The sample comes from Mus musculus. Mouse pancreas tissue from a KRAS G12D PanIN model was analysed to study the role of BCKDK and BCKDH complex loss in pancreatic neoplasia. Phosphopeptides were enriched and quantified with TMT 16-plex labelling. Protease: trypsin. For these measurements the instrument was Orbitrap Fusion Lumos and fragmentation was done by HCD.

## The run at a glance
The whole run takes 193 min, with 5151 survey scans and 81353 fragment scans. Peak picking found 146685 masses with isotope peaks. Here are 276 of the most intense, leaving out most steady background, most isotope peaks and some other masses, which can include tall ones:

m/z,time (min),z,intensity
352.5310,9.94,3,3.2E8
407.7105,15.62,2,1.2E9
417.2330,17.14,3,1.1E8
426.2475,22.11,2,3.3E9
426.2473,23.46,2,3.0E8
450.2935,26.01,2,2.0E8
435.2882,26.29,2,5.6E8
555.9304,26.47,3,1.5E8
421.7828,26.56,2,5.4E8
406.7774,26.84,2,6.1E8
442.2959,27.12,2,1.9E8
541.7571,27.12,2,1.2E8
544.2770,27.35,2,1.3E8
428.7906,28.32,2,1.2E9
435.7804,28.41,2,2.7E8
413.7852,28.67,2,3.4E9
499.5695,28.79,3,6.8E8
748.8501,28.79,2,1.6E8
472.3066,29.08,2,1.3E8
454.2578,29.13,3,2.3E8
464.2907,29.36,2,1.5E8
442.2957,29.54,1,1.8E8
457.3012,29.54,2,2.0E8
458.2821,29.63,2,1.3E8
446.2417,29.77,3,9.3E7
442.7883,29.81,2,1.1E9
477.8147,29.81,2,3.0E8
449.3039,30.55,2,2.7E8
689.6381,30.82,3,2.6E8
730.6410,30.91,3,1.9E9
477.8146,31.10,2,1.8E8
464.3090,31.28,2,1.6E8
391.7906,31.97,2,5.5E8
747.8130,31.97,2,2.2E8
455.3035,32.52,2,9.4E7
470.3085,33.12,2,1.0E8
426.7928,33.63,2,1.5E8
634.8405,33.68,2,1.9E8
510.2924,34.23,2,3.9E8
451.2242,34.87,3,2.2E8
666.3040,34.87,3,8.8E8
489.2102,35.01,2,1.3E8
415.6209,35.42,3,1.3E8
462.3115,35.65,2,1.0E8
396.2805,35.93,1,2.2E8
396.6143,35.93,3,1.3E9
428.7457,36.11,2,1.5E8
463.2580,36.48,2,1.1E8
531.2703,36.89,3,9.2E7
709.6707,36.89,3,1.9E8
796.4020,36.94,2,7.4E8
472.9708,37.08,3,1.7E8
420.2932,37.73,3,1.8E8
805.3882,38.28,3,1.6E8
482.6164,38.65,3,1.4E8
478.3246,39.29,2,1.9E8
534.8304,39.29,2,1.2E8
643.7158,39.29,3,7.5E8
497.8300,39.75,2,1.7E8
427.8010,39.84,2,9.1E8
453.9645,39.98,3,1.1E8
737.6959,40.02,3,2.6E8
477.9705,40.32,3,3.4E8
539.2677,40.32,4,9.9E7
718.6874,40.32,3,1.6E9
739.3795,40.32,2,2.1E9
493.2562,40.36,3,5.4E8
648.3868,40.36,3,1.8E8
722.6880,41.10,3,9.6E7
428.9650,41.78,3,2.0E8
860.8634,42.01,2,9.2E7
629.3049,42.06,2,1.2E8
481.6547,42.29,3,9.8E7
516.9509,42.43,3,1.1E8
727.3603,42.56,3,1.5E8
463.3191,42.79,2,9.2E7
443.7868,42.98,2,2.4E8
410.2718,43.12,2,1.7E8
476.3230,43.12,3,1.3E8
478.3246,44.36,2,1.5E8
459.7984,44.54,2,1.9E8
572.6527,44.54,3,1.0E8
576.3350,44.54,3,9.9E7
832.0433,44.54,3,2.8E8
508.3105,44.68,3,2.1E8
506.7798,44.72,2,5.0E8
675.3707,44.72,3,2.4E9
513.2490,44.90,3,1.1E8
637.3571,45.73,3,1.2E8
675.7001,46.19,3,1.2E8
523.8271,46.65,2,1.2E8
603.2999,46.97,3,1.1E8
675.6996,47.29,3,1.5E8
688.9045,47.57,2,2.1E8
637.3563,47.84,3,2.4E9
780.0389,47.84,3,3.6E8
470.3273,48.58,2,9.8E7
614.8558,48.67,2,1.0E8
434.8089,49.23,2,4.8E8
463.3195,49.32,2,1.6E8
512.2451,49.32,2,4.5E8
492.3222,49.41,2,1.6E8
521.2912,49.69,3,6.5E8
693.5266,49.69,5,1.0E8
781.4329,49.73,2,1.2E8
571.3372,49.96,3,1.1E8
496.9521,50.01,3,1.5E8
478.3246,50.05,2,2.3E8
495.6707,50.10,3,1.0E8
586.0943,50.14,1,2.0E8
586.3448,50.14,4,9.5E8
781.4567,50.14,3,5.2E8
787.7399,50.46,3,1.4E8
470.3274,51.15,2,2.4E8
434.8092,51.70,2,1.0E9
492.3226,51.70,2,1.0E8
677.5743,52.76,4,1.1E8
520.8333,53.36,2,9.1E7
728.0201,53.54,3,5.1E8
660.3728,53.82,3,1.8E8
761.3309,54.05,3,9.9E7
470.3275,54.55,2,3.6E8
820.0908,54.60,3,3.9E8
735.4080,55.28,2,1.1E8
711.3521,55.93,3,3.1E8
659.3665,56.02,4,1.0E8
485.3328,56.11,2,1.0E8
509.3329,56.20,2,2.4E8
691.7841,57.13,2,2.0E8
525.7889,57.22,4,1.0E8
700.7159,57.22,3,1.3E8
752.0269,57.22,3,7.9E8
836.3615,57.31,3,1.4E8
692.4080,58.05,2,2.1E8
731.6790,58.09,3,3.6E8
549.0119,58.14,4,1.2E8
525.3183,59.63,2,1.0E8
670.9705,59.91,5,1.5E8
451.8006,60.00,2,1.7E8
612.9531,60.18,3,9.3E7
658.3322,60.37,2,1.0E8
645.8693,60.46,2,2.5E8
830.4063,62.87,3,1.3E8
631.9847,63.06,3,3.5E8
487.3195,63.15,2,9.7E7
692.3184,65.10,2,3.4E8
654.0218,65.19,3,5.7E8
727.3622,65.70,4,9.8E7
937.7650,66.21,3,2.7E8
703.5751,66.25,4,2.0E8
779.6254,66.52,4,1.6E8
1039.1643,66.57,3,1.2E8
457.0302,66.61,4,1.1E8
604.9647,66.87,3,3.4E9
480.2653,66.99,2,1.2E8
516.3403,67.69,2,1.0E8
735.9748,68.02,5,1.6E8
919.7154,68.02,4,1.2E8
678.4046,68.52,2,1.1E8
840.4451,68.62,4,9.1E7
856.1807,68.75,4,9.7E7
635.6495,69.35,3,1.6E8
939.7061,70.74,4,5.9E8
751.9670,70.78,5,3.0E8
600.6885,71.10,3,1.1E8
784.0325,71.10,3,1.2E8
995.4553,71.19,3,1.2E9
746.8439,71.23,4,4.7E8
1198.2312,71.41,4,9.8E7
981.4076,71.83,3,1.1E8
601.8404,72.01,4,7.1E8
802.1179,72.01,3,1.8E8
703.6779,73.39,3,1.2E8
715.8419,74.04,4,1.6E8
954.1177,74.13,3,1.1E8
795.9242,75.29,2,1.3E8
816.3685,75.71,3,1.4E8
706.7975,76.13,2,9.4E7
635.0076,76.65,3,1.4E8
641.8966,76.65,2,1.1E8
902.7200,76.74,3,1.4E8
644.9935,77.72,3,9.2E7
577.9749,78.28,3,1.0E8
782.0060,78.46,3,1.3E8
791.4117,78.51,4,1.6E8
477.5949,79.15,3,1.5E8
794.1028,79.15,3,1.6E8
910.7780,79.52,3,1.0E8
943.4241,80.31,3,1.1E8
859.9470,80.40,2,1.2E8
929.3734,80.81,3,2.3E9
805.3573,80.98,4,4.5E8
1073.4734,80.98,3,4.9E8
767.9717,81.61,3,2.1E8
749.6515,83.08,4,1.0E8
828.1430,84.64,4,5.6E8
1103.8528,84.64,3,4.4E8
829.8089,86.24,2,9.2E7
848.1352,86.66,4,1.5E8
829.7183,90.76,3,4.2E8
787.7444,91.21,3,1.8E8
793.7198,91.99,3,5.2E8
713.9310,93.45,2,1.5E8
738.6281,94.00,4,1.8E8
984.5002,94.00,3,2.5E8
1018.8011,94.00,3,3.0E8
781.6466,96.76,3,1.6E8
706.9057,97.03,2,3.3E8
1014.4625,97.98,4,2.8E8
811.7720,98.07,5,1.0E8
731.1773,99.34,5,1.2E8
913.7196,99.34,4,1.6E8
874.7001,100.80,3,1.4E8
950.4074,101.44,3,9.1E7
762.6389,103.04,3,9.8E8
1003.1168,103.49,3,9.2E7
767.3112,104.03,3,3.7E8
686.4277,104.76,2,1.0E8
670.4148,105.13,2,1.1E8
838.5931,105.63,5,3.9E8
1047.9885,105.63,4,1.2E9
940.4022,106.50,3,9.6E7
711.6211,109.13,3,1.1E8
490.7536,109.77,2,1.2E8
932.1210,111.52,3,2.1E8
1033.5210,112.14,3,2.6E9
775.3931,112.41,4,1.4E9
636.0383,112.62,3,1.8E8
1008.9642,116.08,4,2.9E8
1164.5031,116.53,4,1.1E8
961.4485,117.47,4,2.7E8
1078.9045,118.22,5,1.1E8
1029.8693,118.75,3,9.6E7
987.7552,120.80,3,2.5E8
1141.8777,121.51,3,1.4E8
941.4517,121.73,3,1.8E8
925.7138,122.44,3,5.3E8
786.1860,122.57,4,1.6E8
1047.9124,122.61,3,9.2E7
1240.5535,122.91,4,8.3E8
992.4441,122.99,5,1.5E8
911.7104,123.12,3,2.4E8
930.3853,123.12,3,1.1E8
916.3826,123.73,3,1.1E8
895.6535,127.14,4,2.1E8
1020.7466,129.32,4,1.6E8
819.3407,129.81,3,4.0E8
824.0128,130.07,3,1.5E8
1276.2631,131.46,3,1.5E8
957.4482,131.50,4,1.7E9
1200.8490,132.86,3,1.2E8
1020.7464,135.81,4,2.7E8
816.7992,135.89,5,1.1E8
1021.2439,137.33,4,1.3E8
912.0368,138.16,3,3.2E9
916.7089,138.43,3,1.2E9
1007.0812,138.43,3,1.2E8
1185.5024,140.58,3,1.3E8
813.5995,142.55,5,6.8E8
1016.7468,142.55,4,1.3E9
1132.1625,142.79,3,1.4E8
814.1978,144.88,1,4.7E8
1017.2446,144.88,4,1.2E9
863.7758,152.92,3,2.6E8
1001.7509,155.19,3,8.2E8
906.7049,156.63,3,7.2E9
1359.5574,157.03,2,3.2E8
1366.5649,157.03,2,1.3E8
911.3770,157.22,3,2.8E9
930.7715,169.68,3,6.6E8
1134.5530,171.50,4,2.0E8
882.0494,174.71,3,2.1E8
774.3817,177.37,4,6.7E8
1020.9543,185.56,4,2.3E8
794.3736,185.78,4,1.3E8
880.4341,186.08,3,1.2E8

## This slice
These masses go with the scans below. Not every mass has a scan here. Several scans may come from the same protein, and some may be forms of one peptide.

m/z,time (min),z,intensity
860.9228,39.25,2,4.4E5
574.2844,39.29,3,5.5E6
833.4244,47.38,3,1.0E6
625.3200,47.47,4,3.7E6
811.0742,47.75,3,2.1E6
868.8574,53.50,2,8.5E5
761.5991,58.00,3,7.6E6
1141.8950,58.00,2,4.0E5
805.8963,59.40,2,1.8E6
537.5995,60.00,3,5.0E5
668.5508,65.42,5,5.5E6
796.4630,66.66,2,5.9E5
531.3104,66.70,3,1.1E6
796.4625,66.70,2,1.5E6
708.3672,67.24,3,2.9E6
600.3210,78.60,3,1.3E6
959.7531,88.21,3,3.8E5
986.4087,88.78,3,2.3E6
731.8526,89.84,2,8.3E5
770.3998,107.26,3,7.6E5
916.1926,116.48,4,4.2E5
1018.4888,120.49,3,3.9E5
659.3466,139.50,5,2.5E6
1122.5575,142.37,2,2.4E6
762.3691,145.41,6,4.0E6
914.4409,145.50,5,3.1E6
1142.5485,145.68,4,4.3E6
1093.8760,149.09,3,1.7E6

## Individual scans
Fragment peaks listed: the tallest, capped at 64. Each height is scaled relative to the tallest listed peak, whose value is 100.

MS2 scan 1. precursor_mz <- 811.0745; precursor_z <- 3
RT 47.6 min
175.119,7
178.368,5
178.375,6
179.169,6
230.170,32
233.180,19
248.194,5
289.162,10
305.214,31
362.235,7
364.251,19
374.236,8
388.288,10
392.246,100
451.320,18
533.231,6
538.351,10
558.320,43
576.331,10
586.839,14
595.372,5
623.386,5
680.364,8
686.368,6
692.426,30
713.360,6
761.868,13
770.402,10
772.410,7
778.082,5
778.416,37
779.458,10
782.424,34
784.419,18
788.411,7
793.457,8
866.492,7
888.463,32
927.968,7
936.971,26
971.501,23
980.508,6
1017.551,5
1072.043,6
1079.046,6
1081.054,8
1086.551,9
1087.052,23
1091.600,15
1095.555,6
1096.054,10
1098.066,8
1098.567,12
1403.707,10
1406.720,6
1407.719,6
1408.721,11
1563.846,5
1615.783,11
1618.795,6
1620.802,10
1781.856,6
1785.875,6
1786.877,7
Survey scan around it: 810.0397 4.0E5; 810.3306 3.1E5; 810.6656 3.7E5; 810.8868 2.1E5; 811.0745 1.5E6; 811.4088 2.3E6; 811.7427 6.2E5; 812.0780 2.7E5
Peptide matches:
* (tmtpro)-SPS(ph)PDSAASRPQSSPGSK(tmtpro), 0.90
* (tmtpro)-SPSPDS(ph)AASRPQSSPGSK(tmtpro), 0.05
The site of the modification is ambiguous.
Marked peaks under the best match:
| m/z | ion |
|---|---|
| 451.320 | y1 |
| 538.351 | y2 |
| 595.372 | y3 |
| 692.426 | y4 |
| 779.458 | y5 |
| 866.492 | y6 |
| 1091.600 | y8 |
| 1563.846 | y13 |
| 782.424 | y13^2+ |
| 888.463 | y15^2+ |
| 392.246 | b1 |
| 971.501 | y17-H3PO4^2+ |
| 558.320 | b3-H3PO4 |
| 770.402 | b5-H3PO4 |
| 364.251 | a1 |
| 778.416 | precursor-H3PO4^3+ |
| 305.214 | whole tag |

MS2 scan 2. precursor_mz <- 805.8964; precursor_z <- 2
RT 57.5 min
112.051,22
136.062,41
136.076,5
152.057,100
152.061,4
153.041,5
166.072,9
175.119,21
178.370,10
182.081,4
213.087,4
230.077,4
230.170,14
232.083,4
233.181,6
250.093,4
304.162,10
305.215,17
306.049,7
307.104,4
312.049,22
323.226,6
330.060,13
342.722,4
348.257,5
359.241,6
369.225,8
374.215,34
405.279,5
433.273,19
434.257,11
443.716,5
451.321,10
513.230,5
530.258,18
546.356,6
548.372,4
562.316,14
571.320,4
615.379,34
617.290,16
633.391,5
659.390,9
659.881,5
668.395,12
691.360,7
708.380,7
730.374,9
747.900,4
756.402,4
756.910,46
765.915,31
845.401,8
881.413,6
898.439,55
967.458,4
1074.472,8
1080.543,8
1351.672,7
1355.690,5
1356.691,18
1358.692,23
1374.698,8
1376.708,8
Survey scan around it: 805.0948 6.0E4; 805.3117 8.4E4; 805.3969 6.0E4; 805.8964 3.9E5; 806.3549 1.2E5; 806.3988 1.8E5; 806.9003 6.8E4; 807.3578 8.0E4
Peptide matches:
* (tmtpro)-QLS(ph)PPNTDAGAR, 0.75
Marked peaks:
| m/z | ion |
|---|---|
| 175.119 | y1 |
| 374.215 | y4 |
| 898.439 | y9 |
| 433.273 | b1 |
| 546.356 | b2 |
| 881.413 | y9-NH3 |
| 967.458 | y10-H3PO4 |
| 1080.543 | y11-H3PO4 |
| 615.379 | b3-H3PO4 |
| 405.279 | a1 |
| 756.910 | precursor-H3PO4^2+ |
| 305.215 | whole tag |

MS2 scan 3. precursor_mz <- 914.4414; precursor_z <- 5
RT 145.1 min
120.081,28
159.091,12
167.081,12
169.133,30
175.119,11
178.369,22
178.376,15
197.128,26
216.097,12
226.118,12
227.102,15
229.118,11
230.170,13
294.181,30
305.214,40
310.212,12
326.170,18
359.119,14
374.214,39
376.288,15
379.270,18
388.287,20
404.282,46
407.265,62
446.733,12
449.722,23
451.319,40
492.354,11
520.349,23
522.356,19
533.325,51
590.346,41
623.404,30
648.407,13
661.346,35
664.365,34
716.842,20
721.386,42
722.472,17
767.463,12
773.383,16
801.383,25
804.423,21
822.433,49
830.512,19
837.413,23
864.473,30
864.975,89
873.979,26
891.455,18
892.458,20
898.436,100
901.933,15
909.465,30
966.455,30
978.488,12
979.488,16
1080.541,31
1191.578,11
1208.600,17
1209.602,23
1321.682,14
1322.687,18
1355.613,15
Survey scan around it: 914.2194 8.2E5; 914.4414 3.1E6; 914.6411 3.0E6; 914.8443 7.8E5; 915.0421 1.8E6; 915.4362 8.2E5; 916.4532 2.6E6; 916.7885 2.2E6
Peptide matches:
* (tmtpro)-EASS(ph)PPTHIQLQEEMEPVEGPAPPVLIQLS(ph)PPNTDAGAR isolated at M+1, 0.65
* (tmtpro)-EAS(ph)SPPTHIQLQEEMEPVEGPAPPVLIQLS(ph)PPNTDAGAR isolated at M+1, 0.25
The site of the modification is ambiguous.
Marked peaks under the best match:
| m/z | ion |
|---|---|
| 175.119 | y1 |
| 374.214 | y4 |
| 801.383 | y8 |
| 898.436 | y9 |
| 449.722 | y9^2+ |
| 716.842 | b10^2+ |
| 773.383 | b11^2+ |
| 837.413 | b12^2+ |
| 901.933 | b13^2+ |
| 966.455 | b14^2+ |
| 1080.541 | y11-H3PO4 |
| 1208.600 | y12-H3PO4 |
| 1321.682 | y13-H3PO4 |
| 864.473 | y17-H3PO4^2+ |
| 661.346 | b4-H3PO4 |
| 226.118 | GPA internal |
| 294.181 | PPV internal |
| 310.212 | PVL internal |
| 326.170 | EPV internal |
| 407.265 | PPVL internal |
| 520.349 | PPVLI internal |
| 648.407 | PPVLIQ internal |
| 305.214 | whole tag |
| 864.975 | y17-H3PO4^2+ isotope |
| 1209.602 | y12-H3PO4 isotope |
| 1322.687 | y13-H3PO4 isotope |

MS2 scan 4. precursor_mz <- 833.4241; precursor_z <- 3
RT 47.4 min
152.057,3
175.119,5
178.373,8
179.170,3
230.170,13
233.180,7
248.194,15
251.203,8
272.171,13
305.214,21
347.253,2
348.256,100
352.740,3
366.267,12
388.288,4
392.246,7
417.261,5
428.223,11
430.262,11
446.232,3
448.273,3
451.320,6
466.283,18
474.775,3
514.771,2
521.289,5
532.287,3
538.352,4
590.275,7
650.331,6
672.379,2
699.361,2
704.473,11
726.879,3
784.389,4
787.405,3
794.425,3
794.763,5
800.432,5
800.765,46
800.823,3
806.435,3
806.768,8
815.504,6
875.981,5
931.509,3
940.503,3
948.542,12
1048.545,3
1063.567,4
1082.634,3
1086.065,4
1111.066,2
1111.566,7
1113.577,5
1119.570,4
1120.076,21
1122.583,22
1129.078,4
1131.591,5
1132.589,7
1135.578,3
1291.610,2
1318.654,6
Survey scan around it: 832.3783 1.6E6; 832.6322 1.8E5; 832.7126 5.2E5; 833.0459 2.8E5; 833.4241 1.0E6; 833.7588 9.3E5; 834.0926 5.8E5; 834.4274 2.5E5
Peptide matches:
* (tmtpro)-SEEK(tmtpro)GES(ph)DDEK(tmtpro)PR, 0.99
Marked peaks:
| m/z | ion |
|---|---|
| 175.119 | y1 |
| 272.171 | y2 |
| 704.473 | y3 |
| 352.740 | y3^2+ |
| 417.261 | y4^2+ |
| 948.542 | y5 |
| 474.775 | y5^2+ |
| 1063.567 | y6 |
| 532.287 | y6^2+ |
| 392.246 | b1 |
| 521.289 | b2 |
| 650.331 | b3 |
| 1082.634 | b4 |
| 815.504 | y4-H2O |
| 931.509 | y5-NH3 |
| 1132.589 | y7-H3PO4 |
| 1318.654 | y9-H3PO4 |
| 875.981 | y10-H3PO4^2+ |
| 940.503 | y11-H3PO4^2+ |
| 726.879 | b8-H3PO4^2+ |
| 784.389 | b9-H3PO4^2+ |
| 1113.577 | b12-H3PO4^2+ |
| 800.765 | precursor-H3PO4^3+ |
| 305.214 | whole tag |

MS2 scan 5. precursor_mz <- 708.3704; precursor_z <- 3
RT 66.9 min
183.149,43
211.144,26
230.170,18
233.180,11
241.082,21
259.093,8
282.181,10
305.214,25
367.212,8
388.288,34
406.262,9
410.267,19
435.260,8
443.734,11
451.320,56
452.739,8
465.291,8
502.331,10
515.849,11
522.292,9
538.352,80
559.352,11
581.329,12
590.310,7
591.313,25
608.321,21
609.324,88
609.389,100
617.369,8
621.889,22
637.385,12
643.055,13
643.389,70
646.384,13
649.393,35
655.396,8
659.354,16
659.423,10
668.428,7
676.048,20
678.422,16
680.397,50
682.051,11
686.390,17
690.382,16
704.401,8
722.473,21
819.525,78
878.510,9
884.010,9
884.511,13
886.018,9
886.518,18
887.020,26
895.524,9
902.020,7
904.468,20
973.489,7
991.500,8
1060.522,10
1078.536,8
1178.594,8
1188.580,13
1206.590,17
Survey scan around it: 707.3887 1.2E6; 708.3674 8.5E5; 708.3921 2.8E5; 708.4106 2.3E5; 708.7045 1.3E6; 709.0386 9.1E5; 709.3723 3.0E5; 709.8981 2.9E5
Peptide matches:
* (ac)-SESGS(ph)K(tmtpro)SSQPLASK(tmtpro), 0.50
* (ac)-SES(ph)GSK(tmtpro)SSQPLASK(tmtpro), 0.30
The site of the modification is ambiguous.
Marked peaks under the best match:
| m/z | ion |
|---|---|
| 451.320 | y1 |
| 538.352 | y2 |
| 609.389 | y3 |
| 722.473 | y4 |
| 819.525 | y5 |
| 410.267 | y5^2+ |
| 259.093 | b2 |
| 465.291 | y6-H2O^2+ |
| 884.010 | y12-H3PO4^2+ |
| 241.082 | b2-H2O |
| 904.468 | b6-H3PO4 |
| 452.739 | b6-H3PO4^2+ |
| 991.500 | b7-H3PO4 |
| 1078.536 | b8-H3PO4 |
| 1206.590 | b9-H3PO4 |
| 282.181 | PLA internal |
| 305.214 | whole tag |
| 884.511 | y12-H3PO4^2+ isotope |

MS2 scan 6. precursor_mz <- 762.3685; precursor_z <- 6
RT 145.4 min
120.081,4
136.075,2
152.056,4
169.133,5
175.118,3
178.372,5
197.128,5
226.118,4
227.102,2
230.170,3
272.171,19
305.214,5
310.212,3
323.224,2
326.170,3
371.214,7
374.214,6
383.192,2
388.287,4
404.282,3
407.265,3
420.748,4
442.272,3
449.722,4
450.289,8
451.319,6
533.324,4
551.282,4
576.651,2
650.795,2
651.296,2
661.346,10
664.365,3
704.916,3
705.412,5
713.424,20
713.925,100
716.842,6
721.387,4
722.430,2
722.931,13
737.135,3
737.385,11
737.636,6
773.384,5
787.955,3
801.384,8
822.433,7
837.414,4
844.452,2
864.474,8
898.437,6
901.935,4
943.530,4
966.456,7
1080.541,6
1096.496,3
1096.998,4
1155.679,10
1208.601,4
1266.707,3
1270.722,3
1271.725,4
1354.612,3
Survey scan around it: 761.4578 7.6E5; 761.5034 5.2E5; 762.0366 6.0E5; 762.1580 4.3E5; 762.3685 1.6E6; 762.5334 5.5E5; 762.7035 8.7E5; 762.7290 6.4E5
Peptide matches:
* (tmtpro)-EASS(ph)PPTHIQLQEEMEPVEGPAPPVLIQLS(ph)PPNTDAGAR isolated at M+2, 0.75
* (tmtpro)-EAS(ph)SPPTHIQLQEEMEPVEGPAPPVLIQLS(ph)PPNTDAGAR isolated at M+2, 0.15
The site of the modification is ambiguous.
Marked peaks under the best match:
| m/z | ion |
|---|---|
| 175.118 | y1 |
| 374.214 | y4 |
| 801.384 | y8 |
| 898.437 | y9 |
| 449.722 | y9^2+ |
| 716.842 | b10^2+ |
| 773.384 | b11^2+ |
| 837.414 | b12^2+ |
| 901.935 | b13^2+ |
| 966.456 | b14^2+ |
| 1096.496 | b16^2+ |
| 1080.541 | y11-H3PO4 |
| 1208.601 | y12-H3PO4 |
| 864.474 | y17-H3PO4^2+ |
| 661.346 | b4-H3PO4 |
| 305.214 | whole tag |
| 1096.998 | b16^2+ isotope |

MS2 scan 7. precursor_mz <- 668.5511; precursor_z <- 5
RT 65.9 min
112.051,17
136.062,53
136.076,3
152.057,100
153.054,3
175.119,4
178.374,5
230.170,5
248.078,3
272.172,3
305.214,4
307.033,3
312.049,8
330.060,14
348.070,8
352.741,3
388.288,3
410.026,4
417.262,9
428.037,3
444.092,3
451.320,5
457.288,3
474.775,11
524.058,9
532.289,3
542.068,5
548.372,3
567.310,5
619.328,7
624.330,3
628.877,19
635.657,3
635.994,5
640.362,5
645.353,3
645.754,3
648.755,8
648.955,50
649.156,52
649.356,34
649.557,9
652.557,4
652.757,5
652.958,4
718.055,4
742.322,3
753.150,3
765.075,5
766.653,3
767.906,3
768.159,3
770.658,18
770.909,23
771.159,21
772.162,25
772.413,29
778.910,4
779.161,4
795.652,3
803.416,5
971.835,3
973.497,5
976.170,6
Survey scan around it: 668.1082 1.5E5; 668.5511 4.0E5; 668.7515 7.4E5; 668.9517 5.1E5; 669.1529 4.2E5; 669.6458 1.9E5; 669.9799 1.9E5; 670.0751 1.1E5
Peptide matches:
* (tmtpro)-K(tmtpro)SSSFSEEK(tmtpro)GES(ph)DDEK(tmtpro)PR, 0.30
* (tmtpro)-K(tmtpro)SS(ph)SFSEEK(tmtpro)GESDDEK(tmtpro)PR, 0.15
* (tmtpro)-K(tmtpro)SSS(ph)FSEEK(tmtpro)GESDDEK(tmtpro)PR, 0.15
* (tmtpro)-K(tmtpro)S(ph)SSFSEEK(tmtpro)GESDDEK(tmtpro)PR, 0.15
The site of the modification is ambiguous.
Marked peaks under the best match:
| m/z | ion |
|---|---|
| 175.119 | y1 |
| 272.172 | y2 |
| 352.741 | y3^2+ |
| 417.262 | y4^2+ |
| 474.775 | y5^2+ |
| 532.289 | y6^2+ |
| 648.955 | precursor-H3PO4^5+ |
| 305.214 | whole tag |
| 649.156 | precursor-H3PO4^5+ isotope |
| 649.356 | precursor-H3PO4^5+ 2nd isotope |
| 649.557 | precursor-H3PO4^5+ 3rd isotope |

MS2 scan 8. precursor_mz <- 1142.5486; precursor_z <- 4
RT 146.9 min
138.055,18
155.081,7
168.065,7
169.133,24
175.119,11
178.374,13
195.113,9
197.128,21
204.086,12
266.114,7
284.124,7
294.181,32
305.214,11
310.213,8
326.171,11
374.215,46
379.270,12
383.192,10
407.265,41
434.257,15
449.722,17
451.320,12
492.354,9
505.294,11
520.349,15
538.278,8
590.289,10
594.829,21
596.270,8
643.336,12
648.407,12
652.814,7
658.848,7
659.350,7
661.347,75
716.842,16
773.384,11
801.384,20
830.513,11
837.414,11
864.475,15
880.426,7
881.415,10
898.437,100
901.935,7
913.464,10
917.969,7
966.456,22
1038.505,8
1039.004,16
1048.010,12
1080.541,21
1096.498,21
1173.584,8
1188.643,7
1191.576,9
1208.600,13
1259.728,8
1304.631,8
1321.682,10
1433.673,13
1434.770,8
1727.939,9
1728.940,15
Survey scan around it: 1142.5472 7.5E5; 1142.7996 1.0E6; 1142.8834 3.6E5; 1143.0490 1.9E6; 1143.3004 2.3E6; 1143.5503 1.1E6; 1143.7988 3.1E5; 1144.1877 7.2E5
Peptide matches:
* (tmtpro)-EASS(ph)PPTHIQLQEEMEPVEGPAPPVLIQLS(ph)PPNTDAGAR, 0.75
* (tmtpro)-EAS(ph)SPPTHIQLQEEMEPVEGPAPPVLIQLS(ph)PPNTDAGAR, 0.25
The site of the modification is ambiguous.
Marked peaks under the best match:
| m/z | ion |
|---|---|
| 175.119 | y1 |
| 374.215 | y4 |
| 590.289 | y6 |
| 801.384 | y8 |
| 898.437 | y9 |
| 449.722 | y9^2+ |
| 913.464 | y17^2+ |
| 434.257 | b1 |
| 505.294 | b2 |
| 596.270 | b8^2+ |
| 1304.631 | b9 |
| 652.814 | b9^2+ |
| 716.842 | b10^2+ |
| 773.384 | b11^2+ |
| 837.414 | b12^2+ |
| 901.935 | b13^2+ |
| 966.456 | b14^2+ |
| 1096.498 | b16^2+ |
| 880.426 | y9-H2O |
| 881.415 | y9-NH3 |
| 1080.541 | y11-H3PO4 |
| 1208.600 | y12-H3PO4 |
| 1321.682 | y13-H3PO4 |
| 1434.770 | y14-H3PO4 |
| 1727.939 | y17-H3PO4 |
| 864.475 | y17-H3PO4^2+ |
| 661.347 | b4-H3PO4 |
| 155.081 | GP internal |
| 169.133 | PV-CO internal |
| 195.113 | PP internal |
| 197.128 | PV internal |
| 266.114 | EGP-H2O internal |
| 284.124 | EGP internal |
| 294.181 | PPV internal |
| 310.213 | PVL internal |
| 326.171 | EPV internal |
| 383.192 | PVEG internal |
| 407.265 | PPVL internal |
| 520.349 | PPVLI internal |
| 648.407 | PPVLIQ internal |
| 305.214 | whole tag |
| 1728.940 | y17-H3PO4 isotope |

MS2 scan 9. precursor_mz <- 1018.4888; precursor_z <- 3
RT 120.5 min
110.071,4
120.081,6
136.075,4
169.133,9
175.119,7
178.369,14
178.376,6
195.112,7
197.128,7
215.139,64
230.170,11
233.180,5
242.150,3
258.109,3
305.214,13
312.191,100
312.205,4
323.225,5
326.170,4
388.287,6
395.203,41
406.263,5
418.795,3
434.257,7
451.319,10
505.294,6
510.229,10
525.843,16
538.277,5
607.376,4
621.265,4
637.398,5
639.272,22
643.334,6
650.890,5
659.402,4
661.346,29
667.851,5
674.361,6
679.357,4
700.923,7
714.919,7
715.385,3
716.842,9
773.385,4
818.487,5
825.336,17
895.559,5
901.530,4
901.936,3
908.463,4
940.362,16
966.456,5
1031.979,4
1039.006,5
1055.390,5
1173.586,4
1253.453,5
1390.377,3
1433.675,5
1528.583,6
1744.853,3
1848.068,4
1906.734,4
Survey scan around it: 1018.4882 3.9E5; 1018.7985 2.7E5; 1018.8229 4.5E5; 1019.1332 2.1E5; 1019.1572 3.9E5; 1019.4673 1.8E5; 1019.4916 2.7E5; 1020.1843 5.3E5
Peptide matches:
* (tmtpro)-EASSPPT(ph)HIQLQEEMEPVEGPAPPV, 0.55
* (tmtpro)-EASS(ph)PPTHIQLQEEMEPVEGPAPPV, 0.25
The site of the modification is ambiguous.
Marked peaks under the best match:
| m/z | ion |
|---|---|
| 215.139 | y2 |
| 312.191 | y3 |
| 434.257 | b1 |
| 505.294 | b2 |
| 679.357 | b4 |
| 716.842 | b10^2+ |
| 773.385 | b11^2+ |
| 901.936 | b13^2+ |
| 966.456 | b14^2+ |
| 1031.979 | b15^2+ |
| 197.128 | y2-H2O |
| 661.346 | b4-H2O |
| 667.851 | b10-H3PO4^2+ |
| 406.263 | a1 |
| 195.112 | PP internal |
| 242.150 | IQ internal |
| 258.109 | QE internal |
| 326.170 | EPV internal |
| 110.071 | H immonium |
| 305.214 | whole tag |

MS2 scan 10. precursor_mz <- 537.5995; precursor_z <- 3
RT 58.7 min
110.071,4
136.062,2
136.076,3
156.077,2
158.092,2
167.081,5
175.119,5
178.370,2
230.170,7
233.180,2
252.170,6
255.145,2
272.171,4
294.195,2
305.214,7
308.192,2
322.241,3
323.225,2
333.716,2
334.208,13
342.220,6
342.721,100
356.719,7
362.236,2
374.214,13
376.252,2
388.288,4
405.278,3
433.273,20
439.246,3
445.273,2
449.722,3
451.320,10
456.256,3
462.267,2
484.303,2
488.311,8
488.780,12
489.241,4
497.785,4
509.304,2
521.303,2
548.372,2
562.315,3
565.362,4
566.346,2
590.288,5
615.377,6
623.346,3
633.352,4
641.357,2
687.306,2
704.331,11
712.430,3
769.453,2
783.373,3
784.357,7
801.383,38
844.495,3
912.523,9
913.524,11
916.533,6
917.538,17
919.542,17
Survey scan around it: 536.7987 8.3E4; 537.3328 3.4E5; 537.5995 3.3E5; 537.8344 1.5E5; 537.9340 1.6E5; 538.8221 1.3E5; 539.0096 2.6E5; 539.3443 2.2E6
Peptide matches:
* (tmtpro)-QLS(ph)PPNTDAGAR, 0.99
Marked peaks:
| m/z | ion |
|---|---|
| 175.119 | y1 |
| 374.214 | y4 |
| 489.241 | y5 |
| 590.288 | y6 |
| 704.331 | y7 |
| 801.383 | y8 |
| 449.722 | y9^2+ |
| 433.273 | b1 |
| 158.092 | y1-NH3 |
| 687.306 | y7-NH3 |
| 783.373 | y8-H2O |
| 784.357 | y8-NH3 |
| 615.377 | b3-H3PO4 |
| 712.430 | b4-H3PO4 |
| 405.278 | a1 |
| 305.214 | whole tag |

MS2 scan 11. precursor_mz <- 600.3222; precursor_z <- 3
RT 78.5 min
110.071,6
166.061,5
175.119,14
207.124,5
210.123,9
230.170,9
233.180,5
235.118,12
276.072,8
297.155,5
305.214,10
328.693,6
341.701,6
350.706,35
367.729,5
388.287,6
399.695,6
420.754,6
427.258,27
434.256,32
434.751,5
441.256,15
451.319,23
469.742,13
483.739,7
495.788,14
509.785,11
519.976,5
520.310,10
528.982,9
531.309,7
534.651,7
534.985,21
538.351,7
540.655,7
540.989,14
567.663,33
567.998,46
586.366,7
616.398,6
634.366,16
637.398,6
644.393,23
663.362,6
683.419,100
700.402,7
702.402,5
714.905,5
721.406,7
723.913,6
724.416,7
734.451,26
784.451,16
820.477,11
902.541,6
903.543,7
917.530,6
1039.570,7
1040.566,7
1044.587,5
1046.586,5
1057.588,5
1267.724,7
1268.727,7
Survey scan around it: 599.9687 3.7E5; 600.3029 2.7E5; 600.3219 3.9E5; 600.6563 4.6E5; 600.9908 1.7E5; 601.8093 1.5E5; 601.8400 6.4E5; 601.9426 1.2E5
Peptide matches:
* (tmtpro)-EPLAS(ph)PHPAQLVR, 0.99
Marked peaks:
| m/z | ion |
|---|---|
| 175.119 | y1 |
| 586.366 | y5 |
| 683.419 | y6 |
| 820.477 | y7 |
| 917.530 | y8 |
| 434.256 | b1 |
| 531.309 | b2 |
| 644.393 | b3 |
| 1057.588 | y10-H3PO4 |
| 1267.724 | y12-H3PO4 |
| 634.366 | y12-H3PO4^2+ |
| 784.451 | b5-H3PO4 |
| 509.785 | b7-H3PO4^2+ |
| 616.398 | a3 |
| 567.663 | precursor-H3PO4^3+ |
| 297.155 | PAQ internal |
| 110.071 | H immonium |
| 305.214 | whole tag |
| 567.998 | precursor-H3PO4^3+ isotope |
| 1268.727 | y12-H3PO4 isotope |

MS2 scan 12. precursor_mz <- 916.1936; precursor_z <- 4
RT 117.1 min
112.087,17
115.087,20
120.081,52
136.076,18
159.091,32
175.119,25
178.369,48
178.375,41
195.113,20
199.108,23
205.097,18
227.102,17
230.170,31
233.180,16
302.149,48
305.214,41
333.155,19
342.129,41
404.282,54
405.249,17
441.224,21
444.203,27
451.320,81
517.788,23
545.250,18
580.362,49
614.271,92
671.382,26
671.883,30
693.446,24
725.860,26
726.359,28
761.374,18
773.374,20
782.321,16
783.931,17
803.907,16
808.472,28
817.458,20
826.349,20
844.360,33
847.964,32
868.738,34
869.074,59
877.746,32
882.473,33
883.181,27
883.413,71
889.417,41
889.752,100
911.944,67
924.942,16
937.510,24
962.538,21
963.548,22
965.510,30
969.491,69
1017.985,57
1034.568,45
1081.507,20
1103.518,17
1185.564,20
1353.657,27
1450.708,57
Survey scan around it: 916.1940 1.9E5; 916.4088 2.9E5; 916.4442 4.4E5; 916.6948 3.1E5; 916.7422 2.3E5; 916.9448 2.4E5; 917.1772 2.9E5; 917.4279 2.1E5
Peptide matches:
* (tmtpro)-SSQS(ph)LEEK(tmtpro)SQS(ph)PS(ph)PPPLPEDLEK(tmtpro), 0.55
* (tmtpro)-SS(ph)QSLEEK(tmtpro)SQS(ph)PS(ph)PPPLPEDLEK(tmtpro), 0.15
* (tmtpro)-SSQSLEEK(tmtpro)S(ph)QS(ph)PS(ph)PPPLPEDLEK(tmtpro), 0.05
* (tmtpro)-S(ph)SQSLEEK(tmtpro)SQS(ph)PS(ph)PPPLPEDLEK(tmtpro), 0.05
The site of the modification is ambiguous.
Marked peaks under the best match:
| m/z | ion |
|---|---|
| 451.320 | y1 |
| 580.362 | y2 |
| 693.446 | y3 |
| 808.472 | y4 |
| 937.510 | y5 |
| 1034.568 | y6 |
| 517.788 | y6^2+ |
| 671.382 | y9^2+ |
| 783.931 | b9-H3PO4^2+ |
| 847.964 | b10-H3PO4^2+ |
| 911.944 | precursor-NH3^4+ |
| 305.214 | whole tag |
| 671.883 | y9^2+ isotope |

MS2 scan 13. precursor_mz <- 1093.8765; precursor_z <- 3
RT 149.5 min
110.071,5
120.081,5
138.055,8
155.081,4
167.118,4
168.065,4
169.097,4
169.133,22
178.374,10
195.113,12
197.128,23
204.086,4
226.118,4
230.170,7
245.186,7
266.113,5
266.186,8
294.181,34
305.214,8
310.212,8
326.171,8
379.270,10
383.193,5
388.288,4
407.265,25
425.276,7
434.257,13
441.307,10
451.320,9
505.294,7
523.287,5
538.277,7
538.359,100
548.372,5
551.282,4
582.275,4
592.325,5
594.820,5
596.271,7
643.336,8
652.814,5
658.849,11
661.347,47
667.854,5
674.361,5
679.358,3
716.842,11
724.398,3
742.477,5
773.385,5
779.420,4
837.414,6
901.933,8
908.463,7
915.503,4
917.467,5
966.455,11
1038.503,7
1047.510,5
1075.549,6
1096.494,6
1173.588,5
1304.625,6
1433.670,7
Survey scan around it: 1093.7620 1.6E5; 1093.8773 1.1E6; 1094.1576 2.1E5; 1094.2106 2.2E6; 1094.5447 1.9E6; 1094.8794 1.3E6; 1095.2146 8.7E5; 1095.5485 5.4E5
Peptide matches:
* (tmtpro)-EASS(ph)PPTHIQLQEEMEPVEGPAPPVLI, 0.60
* (tmtpro)-EASSPPT(ph)HIQLQEEMEPVEGPAPPVLI, 0.35
The site of the modification is ambiguous.
Marked peaks under the best match:
| m/z | ion |
|---|---|
| 245.186 | y2 |
| 441.307 | y4 |
| 538.359 | y5 |
| 434.257 | b1 |
| 505.294 | b2 |
| 592.325 | b3 |
| 596.271 | b8^2+ |
| 1304.625 | b9 |
| 652.814 | b9^2+ |
| 716.842 | b10^2+ |
| 773.385 | b11^2+ |
| 837.414 | b12^2+ |
| 901.933 | b13^2+ |
| 966.455 | b14^2+ |
| 1096.494 | b16^2+ |
| 661.347 | b4-H3PO4 |
| 667.854 | b10-H3PO4^2+ |
| 724.398 | b11-H3PO4^2+ |
| 917.467 | b14-H3PO4^2+ |
| 1047.510 | b16-H3PO4^2+ |
| 155.081 | GP internal |
| 167.118 | PP-CO internal |
| 169.097 | PA internal |
| 169.133 | PV-CO internal |
| 195.113 | PP internal |
| 197.128 | PV internal |
| 226.118 | GPA internal |
| 294.181 | PPV internal |
| 310.212 | PVL internal |
| 326.171 | EPV internal |
| 383.193 | PVEG internal |
| 407.265 | PPVL internal |
| 551.282 | PVEGPA internal |
| 674.361 | PPTHIQ internal |
| 110.071 | H immonium |
| 305.214 | whole tag |

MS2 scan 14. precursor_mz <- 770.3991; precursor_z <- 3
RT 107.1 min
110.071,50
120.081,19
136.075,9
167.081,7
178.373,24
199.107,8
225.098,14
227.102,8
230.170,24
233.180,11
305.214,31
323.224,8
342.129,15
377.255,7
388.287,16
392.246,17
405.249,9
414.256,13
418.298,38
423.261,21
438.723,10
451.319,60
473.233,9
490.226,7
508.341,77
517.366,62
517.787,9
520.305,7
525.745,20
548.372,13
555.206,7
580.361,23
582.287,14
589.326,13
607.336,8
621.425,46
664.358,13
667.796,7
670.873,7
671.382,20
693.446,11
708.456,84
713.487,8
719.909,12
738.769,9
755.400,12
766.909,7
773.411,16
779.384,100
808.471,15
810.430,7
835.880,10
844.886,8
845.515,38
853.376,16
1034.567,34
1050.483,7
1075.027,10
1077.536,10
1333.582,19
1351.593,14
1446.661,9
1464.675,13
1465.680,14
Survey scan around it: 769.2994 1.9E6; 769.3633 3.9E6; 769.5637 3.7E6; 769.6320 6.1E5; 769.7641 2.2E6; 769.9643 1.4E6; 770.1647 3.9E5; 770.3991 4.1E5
Peptide matches:
* (tmtpro)-SQS(ph)PSPPPLPEDLEK(tmtpro), 0.90
* (tmtpro)-SQSPS(ph)PPPLPEDLEK(tmtpro), 0.10
The site of the modification is ambiguous.
Marked peaks under the best match:
| m/z | ion |
|---|---|
| 451.319 | y1 |
| 580.361 | y2 |
| 693.446 | y3 |
| 808.471 | y4 |
| 1034.567 | y6 |
| 517.787 | y6^2+ |
| 671.382 | y9^2+ |
| 719.909 | y10^2+ |
| 392.246 | b1 |
| 520.305 | b2 |
| 589.326 | b3-H3PO4 |
| 773.411 | b5-H3PO4 |
| 853.376 | b5-H2O |
| 305.214 | whole tag |

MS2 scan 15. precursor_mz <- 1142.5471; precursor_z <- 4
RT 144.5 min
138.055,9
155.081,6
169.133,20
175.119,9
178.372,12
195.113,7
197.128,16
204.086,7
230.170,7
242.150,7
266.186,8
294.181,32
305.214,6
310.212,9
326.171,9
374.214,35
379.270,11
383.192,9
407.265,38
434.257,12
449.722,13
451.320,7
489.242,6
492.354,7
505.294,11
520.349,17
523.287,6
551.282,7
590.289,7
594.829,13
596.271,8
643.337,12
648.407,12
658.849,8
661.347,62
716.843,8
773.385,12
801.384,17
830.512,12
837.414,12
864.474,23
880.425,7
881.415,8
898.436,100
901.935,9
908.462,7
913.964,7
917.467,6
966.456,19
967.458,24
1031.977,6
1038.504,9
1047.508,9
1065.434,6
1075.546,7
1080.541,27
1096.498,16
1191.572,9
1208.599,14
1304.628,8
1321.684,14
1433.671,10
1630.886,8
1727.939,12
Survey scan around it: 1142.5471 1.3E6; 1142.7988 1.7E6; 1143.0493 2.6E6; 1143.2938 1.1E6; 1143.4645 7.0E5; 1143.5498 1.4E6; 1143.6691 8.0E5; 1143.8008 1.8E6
Compared with scan 10, this peptide measures about 2956.38 Da heavier. Recurring here: that scan's y1, y4, y5, y6, y8 and y9^2+.
Peptide matches:
* (tmtpro)-EASS(ph)PPTHIQLQEEMEPVEGPAPPVLIQLS(ph)PPNTDAGAR, 0.75
* (tmtpro)-EAS(ph)SPPTHIQLQEEMEPVEGPAPPVLIQLS(ph)PPNTDAGAR, 0.25
The site of the modification is ambiguous.
Marked peaks under the best match:
| m/z | ion |
|---|---|
| 175.119 | y1 |
| 374.214 | y4 |
| 489.242 | y5 |
| 590.289 | y6 |
| 801.384 | y8 |
| 898.436 | y9 |
| 449.722 | y9^2+ |
| 1065.434 | y10 |
| 434.257 | b1 |
| 505.294 | b2 |
| 596.271 | b8^2+ |
| 1304.628 | b9 |
| 716.843 | b10^2+ |
| 773.385 | b11^2+ |
| 837.414 | b12^2+ |
| 901.935 | b13^2+ |
| 966.456 | b14^2+ |
| 1031.977 | b15^2+ |
| 1096.498 | b16^2+ |
| 880.425 | y9-H2O |
| 881.415 | y9-NH3 |
| 967.458 | y10-H3PO4 |
| 1080.541 | y11-H3PO4 |
| 1208.599 | y12-H3PO4 |
| 1321.684 | y13-H3PO4 |
| 1630.886 | y16-H3PO4 |
| 1727.939 | y17-H3PO4 |
| 864.474 | y17-H3PO4^2+ |
| 661.347 | b4-H3PO4 |
| 917.467 | b14-H3PO4^2+ |
| 1047.508 | b16-H3PO4^2+ |
| 155.081 | GP internal |
| 169.133 | PV-CO internal |
| 195.113 | PP internal |
| 197.128 | PV internal |
| 242.150 | IQ internal |
| 294.181 | PPV internal |
| 310.212 | PVL internal |
| 326.171 | EPV internal |
| 383.192 | PVEG internal |
| 407.265 | PPVL internal |
| 520.349 | PPVLI internal |
| 551.282 | PVEGPA internal |
| 648.407 | PPVLIQ internal |
| 305.214 | whole tag |

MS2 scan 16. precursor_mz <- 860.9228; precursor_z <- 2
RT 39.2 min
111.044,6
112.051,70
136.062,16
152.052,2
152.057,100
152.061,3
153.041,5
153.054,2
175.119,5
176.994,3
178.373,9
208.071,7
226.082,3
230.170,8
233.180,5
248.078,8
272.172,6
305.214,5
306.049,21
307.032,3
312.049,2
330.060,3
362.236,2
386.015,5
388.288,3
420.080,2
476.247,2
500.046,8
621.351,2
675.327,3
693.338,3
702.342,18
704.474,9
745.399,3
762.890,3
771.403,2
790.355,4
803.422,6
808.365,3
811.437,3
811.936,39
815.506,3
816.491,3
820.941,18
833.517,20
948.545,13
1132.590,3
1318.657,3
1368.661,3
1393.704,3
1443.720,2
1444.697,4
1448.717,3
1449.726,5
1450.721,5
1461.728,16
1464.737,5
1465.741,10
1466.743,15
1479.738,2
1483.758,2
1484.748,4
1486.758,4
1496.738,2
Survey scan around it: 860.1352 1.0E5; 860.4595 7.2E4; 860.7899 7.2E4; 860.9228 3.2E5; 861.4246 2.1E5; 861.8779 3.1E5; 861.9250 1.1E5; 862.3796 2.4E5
Against scan 4, this peptide measures about 777.42 Da lighter. The peaks in common include that scan's y1, y2, y3 and y5.
Peptide matches:
* (tmtpro)-GES(ph)DDEK(tmtpro)PR, 0.99
Marked peaks:
| m/z | ion |
|---|---|
| 175.119 | y1 |
| 272.172 | y2 |
| 704.474 | y3 |
| 833.517 | y4 |
| 948.545 | y5 |
| 362.236 | b1 |
| 815.506 | y4-H2O |
| 816.491 | y4-NH3 |
| 1132.590 | y7-H3PO4 |
| 675.327 | b4-H3PO4 |
| 790.355 | b5-H3PO4 |
| 811.936 | precursor-H3PO4^2+ |
| 305.214 | whole tag |

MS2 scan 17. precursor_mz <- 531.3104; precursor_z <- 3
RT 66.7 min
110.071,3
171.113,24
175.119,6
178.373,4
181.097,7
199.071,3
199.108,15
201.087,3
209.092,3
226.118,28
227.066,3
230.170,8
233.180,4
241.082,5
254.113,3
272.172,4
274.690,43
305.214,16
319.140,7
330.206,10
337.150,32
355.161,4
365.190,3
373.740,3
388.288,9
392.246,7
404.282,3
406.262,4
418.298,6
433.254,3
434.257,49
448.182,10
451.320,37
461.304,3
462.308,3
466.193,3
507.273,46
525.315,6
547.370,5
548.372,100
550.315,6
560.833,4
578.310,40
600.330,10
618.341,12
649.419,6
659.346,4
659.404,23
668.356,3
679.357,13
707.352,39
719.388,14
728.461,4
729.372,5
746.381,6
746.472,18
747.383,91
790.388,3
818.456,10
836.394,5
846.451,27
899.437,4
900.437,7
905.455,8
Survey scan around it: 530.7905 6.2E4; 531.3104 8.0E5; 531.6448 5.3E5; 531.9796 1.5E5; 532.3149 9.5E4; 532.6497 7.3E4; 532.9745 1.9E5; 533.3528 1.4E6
Peptide matches:
* (tmtpro)-EPSEVPTPK(tmtpro), 0.99
Marked peaks:
| m/z | ion |
|---|---|
| 451.320 | y1 |
| 548.372 | y2 |
| 274.690 | y2^2+ |
| 649.419 | y3 |
| 746.472 | y4 |
| 373.740 | y4^2+ |
| 434.257 | b1 |
| 618.341 | b3 |
| 747.383 | b4 |
| 846.451 | b5 |
| 728.461 | y4-H2O |
| 600.330 | b3-H2O |
| 729.372 | b4-H2O |
| 406.262 | a1 |
| 719.388 | a4 |
| 818.456 | a5 |
| 171.113 | PT-CO internal |
| 181.097 | PT-H2O internal |
| 199.108 | PT internal |
| 305.214 | whole tag |

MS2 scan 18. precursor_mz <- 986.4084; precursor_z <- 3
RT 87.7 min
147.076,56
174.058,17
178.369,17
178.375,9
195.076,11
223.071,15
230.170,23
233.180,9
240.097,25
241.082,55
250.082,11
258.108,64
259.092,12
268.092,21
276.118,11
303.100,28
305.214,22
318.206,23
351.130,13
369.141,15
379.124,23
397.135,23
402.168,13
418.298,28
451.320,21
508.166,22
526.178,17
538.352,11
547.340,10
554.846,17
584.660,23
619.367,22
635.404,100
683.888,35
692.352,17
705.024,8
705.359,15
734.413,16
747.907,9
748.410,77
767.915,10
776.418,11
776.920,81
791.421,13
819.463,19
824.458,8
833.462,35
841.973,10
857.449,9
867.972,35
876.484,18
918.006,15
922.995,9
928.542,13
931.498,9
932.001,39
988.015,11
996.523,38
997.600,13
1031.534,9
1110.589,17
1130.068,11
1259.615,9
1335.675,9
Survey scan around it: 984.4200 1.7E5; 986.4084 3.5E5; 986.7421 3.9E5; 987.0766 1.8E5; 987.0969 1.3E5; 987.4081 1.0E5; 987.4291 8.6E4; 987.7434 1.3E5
Peptide matches:
* (tmtpro)-LEK(tmtpro)EEEEGIS(ph)QES(ph)S(ph)EEEQ, 0.98
Marked peaks:
| m/z | ion |
|---|---|
| 147.076 | y1 |
| 276.118 | y2 |
| 418.298 | b1 |
| 547.340 | b2 |
| 554.846 | b4^2+ |
| 619.367 | b5^2+ |
| 683.888 | b6^2+ |
| 748.410 | b7^2+ |
| 776.920 | b8^2+ |
| 833.462 | b9^2+ |
| 258.108 | y2-H2O |
| 259.092 | y2-NH3 |
| 767.915 | b8-H2O^2+ |
| 824.458 | b9-H2O^2+ |
| 867.972 | b10-H3PO4^2+ |
| 932.001 | b11-H3PO4^2+ |
| 996.523 | b12-H3PO4^2+ |
| 305.214 | whole tag |

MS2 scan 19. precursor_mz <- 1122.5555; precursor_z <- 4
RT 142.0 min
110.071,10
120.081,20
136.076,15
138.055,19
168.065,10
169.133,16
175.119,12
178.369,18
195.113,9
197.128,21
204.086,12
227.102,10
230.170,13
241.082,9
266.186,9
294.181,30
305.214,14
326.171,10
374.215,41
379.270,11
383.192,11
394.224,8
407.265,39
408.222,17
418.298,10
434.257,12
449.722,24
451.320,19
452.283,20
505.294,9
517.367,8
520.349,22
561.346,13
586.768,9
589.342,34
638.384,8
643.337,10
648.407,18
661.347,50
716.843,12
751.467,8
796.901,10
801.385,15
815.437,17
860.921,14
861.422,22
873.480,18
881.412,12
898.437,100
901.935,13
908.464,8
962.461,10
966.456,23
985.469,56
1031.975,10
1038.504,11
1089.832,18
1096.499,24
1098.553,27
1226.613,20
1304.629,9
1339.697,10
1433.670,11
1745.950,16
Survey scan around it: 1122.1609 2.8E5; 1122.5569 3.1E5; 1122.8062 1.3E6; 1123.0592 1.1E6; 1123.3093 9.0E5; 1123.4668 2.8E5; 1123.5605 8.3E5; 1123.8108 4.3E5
Relative to scan 10, the neutral mass is about 2876.42 Da heavier. The peaks in common include that scan's y1, y4, y8 and y9^2+.
Peptide matches:
* (tmtpro)-EASS(ph)PPTHIQLQEEMEPVEGPAPPVLIQLSPPNTDAGAR, 0.60
* (tmtpro)-EAS(ph)SPPTHIQLQEEMEPVEGPAPPVLIQLSPPNTDAGAR, 0.30
The site of the modification is ambiguous.
Marked peaks under the best match:
| m/z | ion |
|---|---|
| 175.119 | y1 |
| 374.215 | y4 |
| 801.385 | y8 |
| 898.437 | y9 |
| 449.722 | y9^2+ |
| 985.469 | y10 |
| 1098.553 | y11 |
| 1226.613 | y12 |
| 1339.697 | y13 |
| 1745.950 | y17 |
| 873.480 | y17^2+ |
| 434.257 | b1 |
| 505.294 | b2 |
| 1304.629 | b9 |
| 716.843 | b10^2+ |
| 901.935 | b13^2+ |
| 966.456 | b14^2+ |
| 1031.975 | b15^2+ |
| 1096.499 | b16^2+ |
| 881.412 | y9-NH3 |
| 661.347 | b4-H3PO4 |
| 169.133 | PV-CO internal |
| 195.113 | PP internal |
| 197.128 | PV internal |
| 227.102 | EP internal |
| 294.181 | PPV internal |
| 326.171 | EPV internal |
| 383.192 | PVEG internal |
| 407.265 | PPVL internal |
| 520.349 | PPVLI internal |
| 648.407 | PPVLIQ internal |
| 110.071 | H immonium |
| 305.214 | whole tag |

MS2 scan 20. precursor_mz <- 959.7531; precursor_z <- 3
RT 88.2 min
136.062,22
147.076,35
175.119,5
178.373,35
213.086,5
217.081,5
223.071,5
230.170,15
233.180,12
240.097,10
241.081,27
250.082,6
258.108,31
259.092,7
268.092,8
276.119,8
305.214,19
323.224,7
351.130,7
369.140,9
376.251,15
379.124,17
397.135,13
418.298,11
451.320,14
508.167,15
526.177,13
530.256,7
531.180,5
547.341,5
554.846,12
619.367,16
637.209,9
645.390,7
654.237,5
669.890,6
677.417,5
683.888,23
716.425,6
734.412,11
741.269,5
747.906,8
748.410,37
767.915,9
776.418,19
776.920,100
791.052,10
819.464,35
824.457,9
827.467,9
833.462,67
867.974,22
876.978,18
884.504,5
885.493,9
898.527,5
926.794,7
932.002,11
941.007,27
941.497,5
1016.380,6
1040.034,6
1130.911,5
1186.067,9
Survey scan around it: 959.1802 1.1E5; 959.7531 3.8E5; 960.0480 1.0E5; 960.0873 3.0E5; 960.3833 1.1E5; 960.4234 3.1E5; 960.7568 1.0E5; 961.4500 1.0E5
Against scan 18, this peptide measures about 79.97 Da lighter. Shared peaks include that scan's b4^2+, b5^2+, b6^2+, b7^2+, b8^2+, b9^2+, y1 and y2.
Peptide matches:
* (tmtpro)-LEK(tmtpro)EEEEGISQES(ph)S(ph)EEEQ, 0.60
* (tmtpro)-LEK(tmtpro)EEEEGIS(ph)QESS(ph)EEEQ, 0.30
* (tmtpro)-LEK(tmtpro)EEEEGIS(ph)QES(ph)SEEEQ, 0.10
The site of the modification is ambiguous.
Marked peaks under the best match:
| m/z | ion |
|---|---|
| 147.076 | y1 |
| 276.119 | y2 |
| 418.298 | b1 |
| 547.341 | b2 |
| 554.846 | b4^2+ |
| 619.367 | b5^2+ |
| 683.888 | b6^2+ |
| 748.410 | b7^2+ |
| 776.920 | b8^2+ |
| 833.462 | b9^2+ |
| 876.978 | b10^2+ |
| 941.007 | b11^2+ |
| 258.108 | y2-H2O |
| 259.092 | y2-NH3 |
| 767.915 | b8-H2O^2+ |
| 824.457 | b9-H2O^2+ |
| 867.974 | b10-H2O^2+ |
| 932.002 | b11-H2O^2+ |
| 1040.034 | b13-H3PO4^2+ |
| 305.214 | whole tag |

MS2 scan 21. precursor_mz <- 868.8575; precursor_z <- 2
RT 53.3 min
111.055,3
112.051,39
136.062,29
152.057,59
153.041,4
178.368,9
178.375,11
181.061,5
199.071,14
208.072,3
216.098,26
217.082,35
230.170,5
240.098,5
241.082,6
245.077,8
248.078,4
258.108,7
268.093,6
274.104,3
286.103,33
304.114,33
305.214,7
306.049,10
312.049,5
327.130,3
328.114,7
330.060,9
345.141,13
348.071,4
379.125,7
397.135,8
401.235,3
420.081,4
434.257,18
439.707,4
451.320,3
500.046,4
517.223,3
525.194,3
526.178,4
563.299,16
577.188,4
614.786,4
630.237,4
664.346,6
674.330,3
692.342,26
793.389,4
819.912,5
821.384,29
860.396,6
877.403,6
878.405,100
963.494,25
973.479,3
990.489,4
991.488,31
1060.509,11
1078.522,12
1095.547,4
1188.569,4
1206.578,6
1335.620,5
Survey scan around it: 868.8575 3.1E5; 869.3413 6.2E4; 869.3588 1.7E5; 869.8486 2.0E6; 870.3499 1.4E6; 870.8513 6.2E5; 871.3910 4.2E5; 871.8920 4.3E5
Peptide matches:
* (tmtpro)-EEEEGISQESS(ph)E, 0.95
Marked peaks:
| m/z | ion |
|---|---|
| 434.257 | b1 |
| 563.299 | b2 |
| 692.342 | b3 |
| 821.384 | b4 |
| 878.405 | b5 |
| 991.488 | b6 |
| 1078.522 | b7 |
| 1206.578 | b8 |
| 1335.620 | b9 |
| 217.082 | y2-H3PO4 |
| 304.114 | y3-H3PO4 |
| 674.330 | b3-H2O |
| 860.396 | b5-H2O |
| 973.479 | b6-H2O |
| 1060.509 | b7-H2O |
| 1188.569 | b8-H2O |
| 664.346 | a3 |
| 793.389 | a4 |
| 963.494 | a6 |
| 216.098 | SQ internal |
| 240.098 | QE-H2O internal |
| 258.108 | QE internal |
| 327.130 | SQE-H2O internal |
| 345.141 | SQE internal |
| 305.214 | whole tag |

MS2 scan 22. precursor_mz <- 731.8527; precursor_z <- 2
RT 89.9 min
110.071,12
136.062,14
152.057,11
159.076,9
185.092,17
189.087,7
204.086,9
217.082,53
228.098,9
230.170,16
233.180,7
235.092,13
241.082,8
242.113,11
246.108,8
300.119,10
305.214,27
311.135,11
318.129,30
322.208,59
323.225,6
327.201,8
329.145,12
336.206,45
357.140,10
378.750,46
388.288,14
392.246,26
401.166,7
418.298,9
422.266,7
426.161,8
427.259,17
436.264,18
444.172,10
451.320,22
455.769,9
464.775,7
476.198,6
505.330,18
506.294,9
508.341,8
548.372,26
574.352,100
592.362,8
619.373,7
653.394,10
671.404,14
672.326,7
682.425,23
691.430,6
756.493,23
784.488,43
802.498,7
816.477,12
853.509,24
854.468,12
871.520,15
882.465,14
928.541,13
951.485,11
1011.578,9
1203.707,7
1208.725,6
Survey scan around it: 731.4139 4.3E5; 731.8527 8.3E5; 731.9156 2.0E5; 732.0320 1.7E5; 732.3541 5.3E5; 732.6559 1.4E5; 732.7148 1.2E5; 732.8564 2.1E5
Peptide matches:
* (tmtpro)-SLS(ph)PLSGTTDT, 0.99
Marked peaks:
| m/z | ion |
|---|---|
| 235.092 | y2 |
| 392.246 | b1 |
| 505.330 | b2 |
| 672.326 | b3 |
| 882.465 | b5 |
| 217.082 | y2-H2O |
| 318.129 | y3-H2O |
| 476.198 | y5-H2O |
| 574.352 | b3-H3PO4 |
| 671.404 | b4-H3PO4 |
| 784.488 | b5-H3PO4 |
| 871.520 | b6-H3PO4 |
| 951.485 | b6-H2O |
| 928.541 | b7-H3PO4 |
| 854.468 | a5 |
| 228.098 | SGT-H2O internal |
| 246.108 | SGT internal |
| 305.214 | whole tag |

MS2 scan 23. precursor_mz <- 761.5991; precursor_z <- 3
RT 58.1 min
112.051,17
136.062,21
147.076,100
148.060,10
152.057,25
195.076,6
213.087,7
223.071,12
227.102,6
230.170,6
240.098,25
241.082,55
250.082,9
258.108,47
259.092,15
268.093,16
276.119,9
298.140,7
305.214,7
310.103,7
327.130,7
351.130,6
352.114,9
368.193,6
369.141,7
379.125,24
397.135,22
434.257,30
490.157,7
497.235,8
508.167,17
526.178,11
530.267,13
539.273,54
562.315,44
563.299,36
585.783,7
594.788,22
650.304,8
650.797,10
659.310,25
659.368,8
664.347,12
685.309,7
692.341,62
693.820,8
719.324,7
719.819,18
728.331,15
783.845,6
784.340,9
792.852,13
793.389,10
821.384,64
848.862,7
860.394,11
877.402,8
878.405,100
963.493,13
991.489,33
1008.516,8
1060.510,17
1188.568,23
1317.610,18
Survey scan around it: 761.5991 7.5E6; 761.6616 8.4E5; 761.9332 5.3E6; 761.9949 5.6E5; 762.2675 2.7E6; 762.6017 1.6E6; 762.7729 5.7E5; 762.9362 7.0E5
Relative to scan 21, the neutral mass is about 546.08 Da heavier. Recurring here: that scan's b1, b2, b3, b4, b5 and b6.
Peptide matches:
* (tmtpro)-EEEEGIS(ph)QES(ph)S(ph)EEEQ, 0.98
Marked peaks:
| m/z | ion |
|---|---|
| 147.076 | y1 |
| 276.119 | y2 |
| 434.257 | b1 |
| 563.299 | b2 |
| 692.341 | b3 |
| 821.384 | b4 |
| 878.405 | b5 |
| 991.489 | b6 |
| 258.108 | y2-H2O |
| 259.092 | y2-NH3 |
| 860.394 | b5-H2O |
| 1060.510 | b7-H3PO4 |
| 1188.568 | b8-H3PO4 |
| 1317.610 | b9-H3PO4 |
| 664.347 | a3 |
| 793.389 | a4 |
| 963.493 | a6 |
| 305.214 | whole tag |

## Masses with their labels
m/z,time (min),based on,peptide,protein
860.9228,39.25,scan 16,(tmtpro)-GES(ph)DDEK(tmtpro)PR,Acin1
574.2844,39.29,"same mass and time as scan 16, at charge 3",(tmtpro)-GES(ph)DDEK(tmtpro)PR,Acin1
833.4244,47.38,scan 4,(tmtpro)-SEEK(tmtpro)GES(ph)DDEK(tmtpro)PR,Acin1
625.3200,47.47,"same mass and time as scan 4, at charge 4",(tmtpro)-SEEK(tmtpro)GES(ph)DDEK(tmtpro)PR,Acin1
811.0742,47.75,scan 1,(tmtpro)-SPS(ph)PDSAASRPQSSPGSK(tmtpro) (site uncertain),a variant or close relative of Acin1
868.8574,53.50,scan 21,(tmtpro)-EEEEGISQESS(ph)E,Hmga1
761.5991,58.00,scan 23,(tmtpro)-EEEEGIS(ph)QES(ph)S(ph)EEEQ,Hmga1
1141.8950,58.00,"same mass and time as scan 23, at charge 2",(tmtpro)-EEEEGIS(ph)QES(ph)S(ph)EEEQ,Hmga1
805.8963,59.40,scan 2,(tmtpro)-QLS(ph)PPNTDAGAR (uncertain),"Acin1, if the peptide is right"
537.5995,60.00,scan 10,(tmtpro)-QLS(ph)PPNTDAGAR,Acin1
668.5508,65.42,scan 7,(tmtpro)-K(tmtpro)SSSFSEEK(tmtpro)GES(ph)DDEK(tmtpro)PR (only a guess),"Acin1, if the peptide is right"
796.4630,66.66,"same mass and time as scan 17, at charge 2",(tmtpro)-EPSEVPTPK(tmtpro),Hmga1
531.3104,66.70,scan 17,(tmtpro)-EPSEVPTPK(tmtpro),Hmga1
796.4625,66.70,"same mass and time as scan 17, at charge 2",(tmtpro)-EPSEVPTPK(tmtpro),Hmga1
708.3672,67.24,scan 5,(ac)-SESGS(ph)K(tmtpro)SSQPLASK(tmtpro) (uncertain),"Hmga1, if the peptide is right"
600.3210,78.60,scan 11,(tmtpro)-EPLAS(ph)PHPAQLVR,a variant or close relative of Acin1
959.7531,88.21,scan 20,(tmtpro)-LEK(tmtpro)EEEEGISQES(ph)S(ph)EEEQ (site uncertain),Hmga1
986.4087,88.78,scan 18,(tmtpro)-LEK(tmtpro)EEEEGIS(ph)QES(ph)S(ph)EEEQ,Hmga1
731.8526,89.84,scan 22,(tmtpro)-SLS(ph)PLSGTTDT,Acin1
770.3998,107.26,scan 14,(tmtpro)-SQS(ph)PSPPPLPEDLEK(tmtpro) (site uncertain),Acin1
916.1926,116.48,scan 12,(tmtpro)-SSQS(ph)LEEK(tmtpro)SQS(ph)PS(ph)PPPLPEDLEK(tmtpro) (uncertain),"Acin1, if the peptide is right"
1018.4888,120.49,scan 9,(tmtpro)-EASSPPT(ph)HIQLQEEMEPVEGPAPPV (site uncertain),Acin1
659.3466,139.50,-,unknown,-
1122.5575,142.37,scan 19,(tmtpro)-EASS(ph)PPTHIQLQEEMEPVEGPAPPVLIQLSPPNTDAGAR (site uncertain),Acin1
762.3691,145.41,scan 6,(tmtpro)-EASS(ph)PPTHIQLQEEMEPVEGPAPPVLIQLS(ph)PPNTDAGAR isolated at M+2 (site uncertain),Acin1
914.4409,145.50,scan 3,(tmtpro)-EASS(ph)PPTHIQLQEEMEPVEGPAPPVLIQLS(ph)PPNTDAGAR isolated at M+1 (site uncertain),Acin1
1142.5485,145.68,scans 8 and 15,(tmtpro)-EASS(ph)PPTHIQLQEEMEPVEGPAPPVLIQLS(ph)PPNTDAGAR (site uncertain),Acin1
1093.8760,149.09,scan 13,(tmtpro)-EASS(ph)PPTHIQLQEEMEPVEGPAPPVLI (site uncertain),Acin1

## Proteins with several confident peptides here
- Scans 1, 3, 4, 6, 8, 9, 10, 11, 13, 14, 15, 16, 19 and 22: 10 peptides of Apoptotic chromatin condensation inducer in the nucleus (Acin1, Q9JIX8) or of its close relatives. Scans 2, 7 and 12 may belong here too.
- Scans 17, 18, 20, 21 and 23: 4 peptides of High mobility group protein HMG-I/HMG-Y (Hmga1, P17095). These scans cover residues 47-55 and 90-107 of its 107 residues. Scan 5 may belong here too.